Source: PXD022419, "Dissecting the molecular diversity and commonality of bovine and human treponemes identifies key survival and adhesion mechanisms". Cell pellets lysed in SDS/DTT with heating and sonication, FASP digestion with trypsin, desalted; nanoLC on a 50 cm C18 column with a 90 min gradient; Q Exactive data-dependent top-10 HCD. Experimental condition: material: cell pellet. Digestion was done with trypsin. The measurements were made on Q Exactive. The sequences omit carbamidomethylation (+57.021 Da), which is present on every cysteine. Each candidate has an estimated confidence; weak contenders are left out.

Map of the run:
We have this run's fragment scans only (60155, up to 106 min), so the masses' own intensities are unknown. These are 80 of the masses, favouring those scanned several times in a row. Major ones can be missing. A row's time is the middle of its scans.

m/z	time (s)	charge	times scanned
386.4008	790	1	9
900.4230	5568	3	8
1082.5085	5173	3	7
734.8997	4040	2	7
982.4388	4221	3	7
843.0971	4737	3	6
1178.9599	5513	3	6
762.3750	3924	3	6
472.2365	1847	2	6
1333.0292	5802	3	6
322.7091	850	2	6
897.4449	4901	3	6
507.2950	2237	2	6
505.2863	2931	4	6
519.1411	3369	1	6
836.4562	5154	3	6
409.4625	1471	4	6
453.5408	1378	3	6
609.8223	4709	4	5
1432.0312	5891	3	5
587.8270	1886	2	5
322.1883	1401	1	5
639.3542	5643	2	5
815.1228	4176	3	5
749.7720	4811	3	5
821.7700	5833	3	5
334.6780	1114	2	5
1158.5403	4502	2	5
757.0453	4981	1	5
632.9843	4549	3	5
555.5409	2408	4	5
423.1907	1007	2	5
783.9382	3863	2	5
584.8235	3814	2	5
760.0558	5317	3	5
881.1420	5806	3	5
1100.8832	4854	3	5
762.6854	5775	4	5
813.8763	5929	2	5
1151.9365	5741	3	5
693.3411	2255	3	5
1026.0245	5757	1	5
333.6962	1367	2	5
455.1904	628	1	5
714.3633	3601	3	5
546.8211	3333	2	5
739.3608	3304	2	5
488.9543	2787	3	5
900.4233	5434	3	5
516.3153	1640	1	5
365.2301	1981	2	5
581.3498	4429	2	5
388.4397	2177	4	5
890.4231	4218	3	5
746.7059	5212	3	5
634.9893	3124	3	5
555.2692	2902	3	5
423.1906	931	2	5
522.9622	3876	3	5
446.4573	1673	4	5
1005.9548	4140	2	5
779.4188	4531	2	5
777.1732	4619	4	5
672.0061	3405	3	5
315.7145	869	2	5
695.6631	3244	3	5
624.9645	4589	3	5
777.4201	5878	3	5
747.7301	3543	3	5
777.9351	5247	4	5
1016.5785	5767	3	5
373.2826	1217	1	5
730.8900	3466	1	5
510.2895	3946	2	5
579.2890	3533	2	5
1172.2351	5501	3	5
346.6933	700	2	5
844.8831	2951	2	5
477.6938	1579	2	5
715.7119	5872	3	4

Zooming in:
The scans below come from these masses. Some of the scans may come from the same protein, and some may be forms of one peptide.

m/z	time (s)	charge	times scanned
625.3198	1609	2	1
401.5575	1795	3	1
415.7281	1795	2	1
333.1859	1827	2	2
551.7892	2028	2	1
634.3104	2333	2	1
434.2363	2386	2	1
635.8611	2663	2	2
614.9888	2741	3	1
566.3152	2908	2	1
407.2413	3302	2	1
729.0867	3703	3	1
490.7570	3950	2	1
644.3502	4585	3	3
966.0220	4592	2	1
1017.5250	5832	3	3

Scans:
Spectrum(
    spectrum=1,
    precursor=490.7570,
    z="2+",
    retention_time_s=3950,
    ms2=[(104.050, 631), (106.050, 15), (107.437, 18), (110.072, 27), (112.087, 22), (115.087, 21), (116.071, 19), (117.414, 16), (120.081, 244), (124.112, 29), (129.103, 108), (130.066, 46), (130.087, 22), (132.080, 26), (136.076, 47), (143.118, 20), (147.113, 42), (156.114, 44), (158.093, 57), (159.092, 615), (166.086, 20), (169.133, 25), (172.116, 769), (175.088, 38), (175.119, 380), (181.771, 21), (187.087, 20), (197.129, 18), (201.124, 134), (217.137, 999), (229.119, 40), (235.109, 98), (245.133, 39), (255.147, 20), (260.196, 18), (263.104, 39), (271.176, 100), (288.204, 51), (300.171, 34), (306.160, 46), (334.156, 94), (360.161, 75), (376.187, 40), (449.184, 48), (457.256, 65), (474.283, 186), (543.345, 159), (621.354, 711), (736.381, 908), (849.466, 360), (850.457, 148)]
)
Marked peaks:
- y(1), 175.119
- y(2), 288.204
- y(3), 474.283
- y(4), 621.354
- y(5), 736.381
- y(6), 849.466
- b(2), 245.133
- b(3), 360.161
- y(1)-17, 158.093
- y(2)-17, 271.176
- y(3)-17, 457.256
- a(2), 217.137
- int(LD-28), 201.124
- int(LD), 229.119
- int(DF-28), 235.109
- int(DF), 263.104
- int(WI), 300.171
- int(FW-28), 306.160
- int(FW), 334.156
- int(LDF), 376.187
- int(DFW), 449.184
- imm(R-17), 112.087
- imm(F), 120.081
- imm(W), 159.092
Likeliest peptide: MLDFWIR
ID confidence: 99%

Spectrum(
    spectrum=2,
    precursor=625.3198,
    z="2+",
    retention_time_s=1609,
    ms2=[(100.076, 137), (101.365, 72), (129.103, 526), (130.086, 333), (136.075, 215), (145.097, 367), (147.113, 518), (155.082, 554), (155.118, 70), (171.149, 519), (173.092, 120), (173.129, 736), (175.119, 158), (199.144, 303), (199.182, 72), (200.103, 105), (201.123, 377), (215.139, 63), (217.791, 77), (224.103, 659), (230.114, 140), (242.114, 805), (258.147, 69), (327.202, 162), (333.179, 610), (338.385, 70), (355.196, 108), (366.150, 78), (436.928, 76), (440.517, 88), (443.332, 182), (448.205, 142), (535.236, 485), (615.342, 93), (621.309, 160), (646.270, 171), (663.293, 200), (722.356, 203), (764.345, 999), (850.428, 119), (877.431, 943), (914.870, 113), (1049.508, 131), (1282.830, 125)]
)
Marked peaks:
- y(1), 147.113
- y(3), 333.179
- y(4), 448.205
- y(5), 535.236
- y(6), 663.293
- y(7), 764.345
- y(8), 877.431
- b(2), 173.092
- y(1)-18, 129.103
- y(1)-17, 130.086
- y(2)-18, 258.147
- y(6)-17, 646.270
- b(2)-18, 155.082
- b(3)-18, 242.114
- b(4)-18, 355.196
- a(2), 145.097
- int(SI-28), 173.129
- int(SI), 201.123
- int(IT), 215.139
- int(TQ), 230.114
Likeliest peptide: ATSIITQSDGEK
ID confidence: 99%

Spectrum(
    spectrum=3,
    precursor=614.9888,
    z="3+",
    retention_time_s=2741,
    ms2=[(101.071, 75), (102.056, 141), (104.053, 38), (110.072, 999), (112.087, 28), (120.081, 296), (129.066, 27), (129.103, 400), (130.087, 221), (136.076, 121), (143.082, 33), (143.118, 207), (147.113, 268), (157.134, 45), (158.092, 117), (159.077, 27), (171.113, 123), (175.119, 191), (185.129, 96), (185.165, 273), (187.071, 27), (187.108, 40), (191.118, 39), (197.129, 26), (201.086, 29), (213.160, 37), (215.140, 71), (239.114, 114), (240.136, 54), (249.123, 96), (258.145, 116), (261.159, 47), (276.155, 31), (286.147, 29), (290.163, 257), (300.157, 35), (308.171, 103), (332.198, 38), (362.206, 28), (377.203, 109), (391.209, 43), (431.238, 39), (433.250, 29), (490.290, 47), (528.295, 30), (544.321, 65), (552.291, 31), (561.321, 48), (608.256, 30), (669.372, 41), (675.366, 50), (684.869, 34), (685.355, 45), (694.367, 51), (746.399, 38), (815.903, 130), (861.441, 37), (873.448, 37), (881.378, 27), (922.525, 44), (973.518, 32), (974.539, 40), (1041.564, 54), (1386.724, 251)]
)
Marked peaks:
- y(1), 175.119
- y(3), 431.238
- y(4), 544.321
- y(5), 675.366
- y(6), 746.399
- y(8), 973.518
- y(11), 1386.724
- y(13)^2+, 815.903
- b(2), 213.160
- y(1)-17, 158.092
- y(11)-18^2+, 684.869
- y(11)-17^2+, 685.355
- a(2), 185.165
- imm(Q), 101.071
- imm(E), 102.056
- imm(M), 104.053
- imm(R-17), 112.087
Likeliest peptide: VLEDQREINAMIQQR
ID confidence: 99%
Likely also present: GLHTFIALTEK, 2+, precursor 615.35. Ions: y(1) 147.113, b(2) 171.113, y(2) 276.155, b(3) 308.171, y(3) 377.203, y(4) 490.290, y(5) 561.321, b(6) 669.372, y(8) 922.525

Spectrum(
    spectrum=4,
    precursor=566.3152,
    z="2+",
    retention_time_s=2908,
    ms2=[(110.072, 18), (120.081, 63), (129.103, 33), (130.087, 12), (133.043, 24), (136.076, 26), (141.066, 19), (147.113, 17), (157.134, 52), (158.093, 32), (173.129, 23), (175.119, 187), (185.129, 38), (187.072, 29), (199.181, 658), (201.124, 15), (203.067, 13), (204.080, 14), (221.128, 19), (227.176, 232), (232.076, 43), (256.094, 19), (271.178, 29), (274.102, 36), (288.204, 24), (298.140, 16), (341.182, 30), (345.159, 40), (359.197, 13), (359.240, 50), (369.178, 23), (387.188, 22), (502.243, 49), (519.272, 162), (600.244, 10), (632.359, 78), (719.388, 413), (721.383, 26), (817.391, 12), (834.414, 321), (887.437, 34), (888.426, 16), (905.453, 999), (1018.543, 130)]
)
Marked peaks:
- y(1), 175.119
- y(2), 288.204
- y(3), 359.240
- y(4), 519.272
- y(5), 632.359
- y(6), 719.388
- y(7), 834.414
- y(8), 905.453
- y(9), 1018.543
- b(2), 227.176
- y(1)-17, 158.093
- y(2)-17, 271.178
- y(4)-17, 502.243
- y(7)-17, 817.391
- y(8)-18, 887.437
- y(8)-17, 888.426
- a(2), 199.181
- int(LA-28), 157.134
- int(SI-28), 173.129
- int(LA), 185.129
- int(AD), 187.072
- int(SI), 201.124
- int(DS), 203.067
- int(CA-28), 204.080
- int(CA), 232.076
- int(ADS-18), 256.094
- int(ADS), 274.102
- int(ICA), 345.159
- int(LADS), 387.188
- imm(C(cam)), 133.043
Likeliest peptide: LLADSICAIR
ID confidence: 99%

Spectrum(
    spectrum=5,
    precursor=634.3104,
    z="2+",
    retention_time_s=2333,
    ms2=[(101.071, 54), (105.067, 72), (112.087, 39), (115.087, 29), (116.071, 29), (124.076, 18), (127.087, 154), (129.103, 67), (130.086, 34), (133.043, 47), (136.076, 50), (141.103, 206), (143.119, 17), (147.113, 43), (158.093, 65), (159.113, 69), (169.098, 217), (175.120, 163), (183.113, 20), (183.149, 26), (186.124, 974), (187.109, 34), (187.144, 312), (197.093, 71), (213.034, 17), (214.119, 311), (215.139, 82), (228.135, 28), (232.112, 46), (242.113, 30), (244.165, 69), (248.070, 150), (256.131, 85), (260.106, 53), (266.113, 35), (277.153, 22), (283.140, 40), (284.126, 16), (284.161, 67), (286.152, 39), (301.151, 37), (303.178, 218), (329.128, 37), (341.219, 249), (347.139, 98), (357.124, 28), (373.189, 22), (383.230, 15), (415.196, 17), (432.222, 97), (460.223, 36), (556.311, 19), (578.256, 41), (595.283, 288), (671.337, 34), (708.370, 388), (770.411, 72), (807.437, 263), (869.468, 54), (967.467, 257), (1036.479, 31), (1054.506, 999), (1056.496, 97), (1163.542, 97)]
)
Marked peaks:
- y(1), 175.120
- y(3), 303.178
- y(4), 432.222
- y(5), 595.283
- y(6), 708.370
- y(7), 807.437
- y(8), 967.467
- y(9), 1054.506
- b(2), 214.119
- b(3), 301.151
- y(1)-17, 158.093
- y(3)-17, 286.152
- y(4)-17, 415.196
- y(5)-17, 578.256
- b(2)-17, 197.093
- b(3)-18, 283.140
- b(3)-17, 284.126
- a(2), 186.124
- int(VS-28), 159.113
- int(VS-18), 169.098
- int(VS), 187.109
- int(CV-28), 232.112
- int(SC), 248.070
- int(CV), 260.106
- int(LY), 277.153
- int(VSC-18), 329.128
- int(VSC), 347.139
- int(CVL), 373.189
- int(SCVL), 460.223
- imm(R-17), 112.087
- imm(C(cam)), 133.043
- imm(Y), 136.076
Likeliest peptide: NVSCVLYEGAR
ID confidence: 99%

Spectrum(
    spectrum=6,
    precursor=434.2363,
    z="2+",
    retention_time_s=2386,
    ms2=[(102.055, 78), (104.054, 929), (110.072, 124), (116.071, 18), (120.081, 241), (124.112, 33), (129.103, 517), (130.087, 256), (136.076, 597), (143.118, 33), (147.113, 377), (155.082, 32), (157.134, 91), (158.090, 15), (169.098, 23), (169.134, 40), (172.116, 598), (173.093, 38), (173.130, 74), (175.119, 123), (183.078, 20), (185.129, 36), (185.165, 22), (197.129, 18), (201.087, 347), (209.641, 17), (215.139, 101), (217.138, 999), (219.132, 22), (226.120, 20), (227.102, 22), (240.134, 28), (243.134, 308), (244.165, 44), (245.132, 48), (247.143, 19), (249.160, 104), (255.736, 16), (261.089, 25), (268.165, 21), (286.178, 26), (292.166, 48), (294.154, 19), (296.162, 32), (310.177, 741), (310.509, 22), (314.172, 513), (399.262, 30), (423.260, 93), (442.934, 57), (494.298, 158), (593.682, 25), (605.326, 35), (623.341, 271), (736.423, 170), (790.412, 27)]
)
Marked peaks:
- y(1), 147.113
- y(2), 310.177
- y(3), 423.260
- y(4), 494.298
- y(5), 623.341
- y(6), 736.423
- b(2), 245.132
- y(1)-18, 129.103
- y(1)-17, 130.087
- y(2)-18, 292.166
- y(5)-18, 605.326
- a(2), 217.138
- int(AI-28), 157.134
- int(EA-28), 173.093
- int(EA-18), 183.078
- int(AI), 185.129
- int(EA), 201.087
- int(LE-28), 215.139
- int(LE), 243.134
- int(LEA-18), 296.162
- int(LEA), 314.172
- imm(E), 102.055
- imm(M), 104.054
- imm(Y), 136.076
Likeliest peptide: MLEAIYK
ID confidence: 99%

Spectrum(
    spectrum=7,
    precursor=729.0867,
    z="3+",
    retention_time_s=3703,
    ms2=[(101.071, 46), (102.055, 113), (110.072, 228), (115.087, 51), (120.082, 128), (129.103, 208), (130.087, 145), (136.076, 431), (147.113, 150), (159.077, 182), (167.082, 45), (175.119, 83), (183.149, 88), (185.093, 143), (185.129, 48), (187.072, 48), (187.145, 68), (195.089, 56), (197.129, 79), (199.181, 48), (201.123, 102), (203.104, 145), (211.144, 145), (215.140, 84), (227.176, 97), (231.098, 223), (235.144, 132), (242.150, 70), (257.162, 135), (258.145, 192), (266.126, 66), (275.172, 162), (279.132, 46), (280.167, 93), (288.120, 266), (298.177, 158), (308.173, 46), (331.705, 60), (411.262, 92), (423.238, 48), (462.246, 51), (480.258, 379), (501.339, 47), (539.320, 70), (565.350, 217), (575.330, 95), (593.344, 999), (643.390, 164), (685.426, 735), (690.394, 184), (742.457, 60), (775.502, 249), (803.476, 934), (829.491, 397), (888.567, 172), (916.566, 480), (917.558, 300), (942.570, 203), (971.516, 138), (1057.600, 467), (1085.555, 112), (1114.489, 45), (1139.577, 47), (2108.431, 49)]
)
Marked peaks:
- y(1), 147.113
- y(2), 275.172
- y(4), 501.339
- y(6), 685.426
- y(9), 971.516
- y(10), 1085.555
- b(2), 215.140
- b(4), 423.238
- b(5), 480.258
- b(6), 593.344
- b(7), 690.394
- b(8), 803.476
- b(9), 916.566
- y(1)-18, 129.103
- y(1)-17, 130.087
- y(2)-18, 257.162
- y(2)-17, 258.145
- y(11)-17, 1139.577
- b(2)-18, 197.129
- b(5)-18, 462.246
- b(6)-18, 575.330
- a(2), 187.145
- a(6), 565.350
- a(9), 888.567
- int(PS-18), 167.082
- int(IP-28), 183.149
- int(PS), 185.093
- int(LA), 185.129
- int(HG), 195.089
- int(LL-28), 199.181
- int(SL), 201.123
- int(IP), 211.144
- int(LL), 227.176
- int(LQ), 242.150
- int(AHG), 266.126
- int(PSL-18), 280.167
- int(PSL), 298.177
- int(HGI), 308.173
- int(PSLL), 411.262
- int(PSLLQ), 539.320
- imm(Q), 101.071
- imm(H), 110.072
Likeliest peptide: TLAHGIPLLLANGNDPSLLQK
ID confidence: 99%
Likely also present: TGEIDLSVIQNIR, 2+, precursor 729.40. Ions: b(2) 159.077, y(1) 175.119, b(3) 288.120, y(5) 643.390, y(6) 742.457, y(7) 829.491, y(8) 942.570, y(9) 1057.600

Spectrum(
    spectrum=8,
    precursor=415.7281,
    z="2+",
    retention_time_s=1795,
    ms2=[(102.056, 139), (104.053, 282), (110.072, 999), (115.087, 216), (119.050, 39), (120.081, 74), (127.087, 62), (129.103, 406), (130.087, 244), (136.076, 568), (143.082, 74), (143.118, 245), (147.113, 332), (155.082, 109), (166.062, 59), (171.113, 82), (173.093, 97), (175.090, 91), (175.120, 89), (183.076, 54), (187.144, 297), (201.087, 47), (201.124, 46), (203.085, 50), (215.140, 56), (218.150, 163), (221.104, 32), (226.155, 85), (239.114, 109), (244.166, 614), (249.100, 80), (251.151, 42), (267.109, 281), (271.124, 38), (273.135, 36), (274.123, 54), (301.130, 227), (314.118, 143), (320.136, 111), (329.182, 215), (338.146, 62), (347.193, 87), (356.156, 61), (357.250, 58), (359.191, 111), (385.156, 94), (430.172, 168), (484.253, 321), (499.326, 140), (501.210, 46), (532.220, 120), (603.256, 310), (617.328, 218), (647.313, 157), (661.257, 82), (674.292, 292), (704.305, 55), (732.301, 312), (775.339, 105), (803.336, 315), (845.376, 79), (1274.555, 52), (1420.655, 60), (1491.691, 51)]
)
Marked peaks:
- y(1), 147.113
- y(2), 244.166
- y(3), 357.250
- y(5), 499.326
- b(2), 201.087
- y(1)-18, 129.103
- y(1)-17, 130.087
- y(2)-18, 226.155
- b(2)-18, 183.076
- b(3)-18, 314.118
- b(4)-18, 385.156
- a(1), 102.056
- a(2), 173.093
- int(AMA), 274.123
- imm(M), 104.053
Likeliest peptide: EAMAAIPK
ID confidence: 99%
Likely also present: VAAMREDELYHEAK, 4+, precursor 416.21. Ions: b(2) 171.113, y(2) 218.150, y(3) 347.193, y(4) 484.253, y(5) 647.313, y(11) 1420.655, y(12) 1491.691

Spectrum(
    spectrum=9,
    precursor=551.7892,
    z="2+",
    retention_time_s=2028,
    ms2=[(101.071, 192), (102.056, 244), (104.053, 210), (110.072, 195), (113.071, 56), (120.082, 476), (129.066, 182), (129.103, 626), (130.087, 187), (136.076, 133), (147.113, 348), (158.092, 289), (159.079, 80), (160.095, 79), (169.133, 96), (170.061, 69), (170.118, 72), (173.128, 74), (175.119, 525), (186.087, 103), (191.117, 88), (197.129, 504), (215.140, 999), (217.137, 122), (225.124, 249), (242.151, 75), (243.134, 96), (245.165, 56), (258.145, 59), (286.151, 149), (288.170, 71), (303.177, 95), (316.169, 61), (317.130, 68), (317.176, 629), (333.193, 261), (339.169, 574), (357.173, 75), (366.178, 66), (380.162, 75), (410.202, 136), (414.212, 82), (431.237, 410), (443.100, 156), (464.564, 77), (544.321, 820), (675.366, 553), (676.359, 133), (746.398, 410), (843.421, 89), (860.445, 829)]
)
Compared with scan 3, this peptide measures about 740.38 Da lighter. The peaks in common include scan 3's y(1), y(3), y(4), y(5) and y(6).
Marked peaks:
- y(1), 175.119
- y(2), 303.177
- y(3), 431.237
- y(4), 544.321
- y(5), 675.366
- y(6), 746.398
- y(7), 860.445
- b(2), 243.134
- b(3), 357.173
- y(1)-17, 158.092
- y(2)-17, 286.151
- y(3)-17, 414.212
- y(7)-17, 843.421
- b(2)-18, 225.124
- b(3)-18, 339.169
- b(4)-18, 410.202
- a(1), 102.056
- a(2), 215.140
- int(NA), 186.087
- int(IQ), 242.151
- int(AMI), 316.169
- int(NAM), 317.130
- imm(Q), 101.071
- imm(M), 104.053
Likeliest peptide: EINAMIQQR
ID confidence: 99%

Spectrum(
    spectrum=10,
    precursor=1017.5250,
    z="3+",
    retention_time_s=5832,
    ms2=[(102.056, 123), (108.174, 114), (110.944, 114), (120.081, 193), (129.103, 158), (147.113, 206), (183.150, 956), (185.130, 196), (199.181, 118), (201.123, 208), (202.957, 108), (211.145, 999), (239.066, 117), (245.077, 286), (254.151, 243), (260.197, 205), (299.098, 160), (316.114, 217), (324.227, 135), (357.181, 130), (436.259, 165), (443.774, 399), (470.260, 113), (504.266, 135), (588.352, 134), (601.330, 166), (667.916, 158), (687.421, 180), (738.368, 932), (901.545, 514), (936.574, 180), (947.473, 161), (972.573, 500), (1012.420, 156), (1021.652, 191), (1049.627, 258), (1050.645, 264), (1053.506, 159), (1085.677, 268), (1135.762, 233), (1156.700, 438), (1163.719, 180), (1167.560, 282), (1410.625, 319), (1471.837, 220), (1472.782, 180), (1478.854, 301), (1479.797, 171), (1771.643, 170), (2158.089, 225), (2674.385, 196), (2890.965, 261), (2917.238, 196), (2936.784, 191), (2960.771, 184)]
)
Marked peaks:
- y(1), 147.113
- y(2), 260.197
- y(4), 504.266
- y(6), 738.368
- y(9), 1053.506
- y(10), 1167.560
- y(12), 1410.625
- y(1)-18, 129.103
- b(3)-18, 254.151
- b(6)-18, 601.330
- int(PII), 324.227
- int(IINE), 470.260
- imm(E), 102.056
- imm(F), 120.081
Likeliest peptide: GTLFSLLEEDIVPIINENDSISFDEIK
ID confidence: 90%

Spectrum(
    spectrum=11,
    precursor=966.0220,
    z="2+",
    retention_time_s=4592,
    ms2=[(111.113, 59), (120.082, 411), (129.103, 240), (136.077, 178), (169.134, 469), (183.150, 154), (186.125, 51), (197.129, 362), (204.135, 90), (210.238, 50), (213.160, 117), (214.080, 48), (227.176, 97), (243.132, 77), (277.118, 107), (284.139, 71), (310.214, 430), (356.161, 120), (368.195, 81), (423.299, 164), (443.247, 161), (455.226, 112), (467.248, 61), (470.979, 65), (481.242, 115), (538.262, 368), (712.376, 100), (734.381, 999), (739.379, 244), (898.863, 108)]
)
Marked peaks:
- y(2), 204.135
- y(4), 481.242
- y(5), 538.262
- y(7), 734.381
- b(2), 277.118
- y(1)-18, 129.103
- y(2)-18, 186.125
- b(3)-18, 356.161
- b(4)-18, 455.226
- int(PV-28), 169.134
- int(PV), 197.129
- int(VL), 213.160
- int(LL), 227.176
- int(PVL), 310.214
- int(PVGN), 368.195
- int(PVLL), 423.299
- imm(F), 120.082
- imm(Y), 136.077
Likeliest peptide: EFPVLLLAGAADPVGNYGK
ID confidence: 90%

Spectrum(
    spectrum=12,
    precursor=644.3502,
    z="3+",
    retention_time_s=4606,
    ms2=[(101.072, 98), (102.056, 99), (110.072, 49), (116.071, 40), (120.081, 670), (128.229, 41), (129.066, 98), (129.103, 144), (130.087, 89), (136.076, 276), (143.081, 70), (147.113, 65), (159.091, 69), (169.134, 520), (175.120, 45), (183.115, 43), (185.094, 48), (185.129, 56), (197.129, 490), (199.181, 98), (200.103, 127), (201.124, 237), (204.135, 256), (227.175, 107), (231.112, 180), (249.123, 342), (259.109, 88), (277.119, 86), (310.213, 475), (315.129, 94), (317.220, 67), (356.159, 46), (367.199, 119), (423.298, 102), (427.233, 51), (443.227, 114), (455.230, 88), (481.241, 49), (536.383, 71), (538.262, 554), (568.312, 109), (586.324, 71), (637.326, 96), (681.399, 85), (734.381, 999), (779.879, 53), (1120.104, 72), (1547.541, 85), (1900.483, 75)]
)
The same neutral mass as scan 11, in a different charge state and at about the same time. Shared peaks include that scan's b(2), y(2), y(4), y(5) and y(7).
Marked peaks:
- y(1), 147.113
- y(2), 204.135
- y(3), 367.199
- y(4), 481.241
- y(5), 538.262
- y(6), 637.326
- y(7), 734.381
- b(2), 277.119
- b(5), 586.324
- y(1)-18, 129.103
- y(1)-17, 130.087
- b(2)-18, 259.109
- b(3)-18, 356.159
- b(4)-18, 455.230
- b(5)-18, 568.312
- b(6)-18, 681.399
- a(1), 102.056
- a(2), 249.123
- int(AG-28), 101.072
- int(AG), 129.066
- int(AA), 143.081
- int(PV-28), 169.134
- int(LA), 185.129
- int(PV), 197.129
- int(LL-28), 199.181
- int(AGA), 200.103
- int(LL), 227.175
- int(PVL), 310.213
- int(GAAD), 315.129
- int(PVLL), 423.298
- int(PVLLL), 536.383
- imm(F), 120.081
- imm(Y), 136.076
Likeliest peptide: EFPVLLLAGAADPVGNYGK
ID confidence: 99%

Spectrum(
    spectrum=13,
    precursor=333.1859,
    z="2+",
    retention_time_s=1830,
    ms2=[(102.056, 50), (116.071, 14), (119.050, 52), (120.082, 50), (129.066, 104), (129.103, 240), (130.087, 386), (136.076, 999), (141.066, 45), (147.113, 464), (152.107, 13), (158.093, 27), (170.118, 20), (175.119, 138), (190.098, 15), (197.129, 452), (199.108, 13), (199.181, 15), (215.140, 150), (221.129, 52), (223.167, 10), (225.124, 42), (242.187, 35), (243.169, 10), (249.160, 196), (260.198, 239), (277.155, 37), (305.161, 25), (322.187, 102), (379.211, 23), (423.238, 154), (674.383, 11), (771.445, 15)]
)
Marked peaks: none
Likeliest peptide: unknown

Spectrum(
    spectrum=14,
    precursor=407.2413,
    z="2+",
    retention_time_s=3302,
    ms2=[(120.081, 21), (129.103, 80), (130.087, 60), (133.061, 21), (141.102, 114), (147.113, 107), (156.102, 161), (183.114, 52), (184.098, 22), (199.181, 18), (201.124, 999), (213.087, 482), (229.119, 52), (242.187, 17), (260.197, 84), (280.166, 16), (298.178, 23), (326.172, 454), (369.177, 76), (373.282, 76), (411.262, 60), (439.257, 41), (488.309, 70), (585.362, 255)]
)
Marked peaks:
- y(1), 147.113
- y(2), 260.197
- y(3), 373.282
- y(4), 488.309
- y(5), 585.362
- b(2), 229.119
- b(3), 326.172
- y(1)-18, 129.103
- y(1)-17, 130.087
- y(2)-18, 242.187
- a(2), 201.124
- a(3), 298.178
- int(PD), 213.087
- int(IPDL), 439.257
Likeliest peptide: DIPDLLK
ID confidence: 99%

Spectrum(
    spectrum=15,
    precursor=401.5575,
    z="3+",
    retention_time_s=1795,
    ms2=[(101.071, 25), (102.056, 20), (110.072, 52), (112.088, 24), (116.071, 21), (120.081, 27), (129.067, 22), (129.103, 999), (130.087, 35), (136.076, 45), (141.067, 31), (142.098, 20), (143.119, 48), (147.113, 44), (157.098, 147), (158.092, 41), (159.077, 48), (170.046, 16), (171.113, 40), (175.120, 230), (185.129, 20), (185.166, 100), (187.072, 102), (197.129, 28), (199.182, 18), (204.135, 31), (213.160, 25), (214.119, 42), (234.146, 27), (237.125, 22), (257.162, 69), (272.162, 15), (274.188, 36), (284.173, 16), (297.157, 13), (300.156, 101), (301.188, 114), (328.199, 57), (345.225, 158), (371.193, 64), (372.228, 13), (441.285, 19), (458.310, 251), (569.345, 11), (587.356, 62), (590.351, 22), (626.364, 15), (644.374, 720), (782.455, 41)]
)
Marked peaks: none
Likeliest peptide: unknown

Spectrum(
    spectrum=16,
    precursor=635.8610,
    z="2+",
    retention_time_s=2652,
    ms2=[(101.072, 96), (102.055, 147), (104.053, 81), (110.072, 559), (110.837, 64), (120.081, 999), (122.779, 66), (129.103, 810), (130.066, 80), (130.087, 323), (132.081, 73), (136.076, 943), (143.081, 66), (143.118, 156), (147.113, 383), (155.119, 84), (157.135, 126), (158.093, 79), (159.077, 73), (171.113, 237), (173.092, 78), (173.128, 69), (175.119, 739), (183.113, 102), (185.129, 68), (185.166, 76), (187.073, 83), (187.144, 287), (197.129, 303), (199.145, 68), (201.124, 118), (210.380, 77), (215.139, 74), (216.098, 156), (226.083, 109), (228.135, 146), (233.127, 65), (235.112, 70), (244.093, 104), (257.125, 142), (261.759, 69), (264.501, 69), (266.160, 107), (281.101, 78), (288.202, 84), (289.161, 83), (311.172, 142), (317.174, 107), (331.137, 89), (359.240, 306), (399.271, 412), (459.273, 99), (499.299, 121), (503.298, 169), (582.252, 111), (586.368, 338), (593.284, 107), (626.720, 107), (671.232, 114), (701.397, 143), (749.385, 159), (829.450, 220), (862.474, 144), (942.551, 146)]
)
Marked peaks:
- y(1), 175.119
- y(2), 288.202
- y(3), 359.240
- y(5), 586.368
- y(6), 701.397
- y(7), 829.450
- y(8), 942.551
- b(2), 215.139
- y(1)-17, 158.093
- b(2)-18, 197.129
- b(3)-18, 311.172
- a(2), 187.144
- imm(Q), 101.072
Likeliest peptide: ITNLQDNIALR
ID confidence: 99%

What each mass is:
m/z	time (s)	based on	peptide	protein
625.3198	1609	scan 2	ATSIITQSDGEK	Hydrolase, alpha/beta domain protein (A0A0B7GUP8)
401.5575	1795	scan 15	unknown	-
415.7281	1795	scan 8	EAMAAIPK	Hydrolase, alpha/beta domain protein (A0A0B7GUP8)
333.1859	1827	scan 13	unknown	-
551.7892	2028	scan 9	EINAMIQQR	Hydrolase, alpha/beta domain protein (A0A0B7GUP8)
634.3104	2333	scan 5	NVSCVLYEGAR	Hydrolase, alpha/beta domain protein (A0A0B7GUP8)
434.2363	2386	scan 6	MLEAIYK	Hydrolase, alpha/beta domain protein (A0A0B7GUP8)
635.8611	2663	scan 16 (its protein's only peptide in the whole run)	ITNLQDNIALR	FtsK/SpoIIIE family protein (A0A0B7GXG1) (rests on one peptide)
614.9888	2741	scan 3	VLEDQREINAMIQQR	Hydrolase, alpha/beta domain protein (A0A0B7GUP8)
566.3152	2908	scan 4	LLADSICAIR	Hydrolase, alpha/beta domain protein (A0A0B7GUP8)
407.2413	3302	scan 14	DIPDLLK	proB
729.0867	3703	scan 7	TLAHGIPLLLANGNDPSLLQK	proB
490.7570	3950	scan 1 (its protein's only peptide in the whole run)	MLDFWIR	Helix-turn-helix transcriptional regulator (A0AAE6ITD1) (rests on one peptide)
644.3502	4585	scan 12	EFPVLLLAGAADPVGNYGK	Hydrolase, alpha/beta domain protein (A0A0B7GUP8)
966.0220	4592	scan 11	EFPVLLLAGAADPVGNYGK	Hydrolase, alpha/beta domain protein (A0A0B7GUP8)
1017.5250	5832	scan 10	GTLFSLLEEDIVPIINENDSISFDEIK	proB

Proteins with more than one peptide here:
- Scans 2, 3, 4, 5, 6, 8, 9, 11 and 12: 8 peptides of Hydrolase, alpha/beta domain protein (FUT82_13845, A0A0B7GUP8, Treponema phagedenis). These scans cover residues 4-15, 88-102, 151-160, 230-256, 260-266 and 272-282 of its 305 residues.
- Scans 7, 10 and 14: 3 peptides of Glutamate 5-kinase (proB, A0A0B7GZ15, Treponema phagedenis). These scans cover residues 124-150, 198-204 and 229-249 of its 264 residues.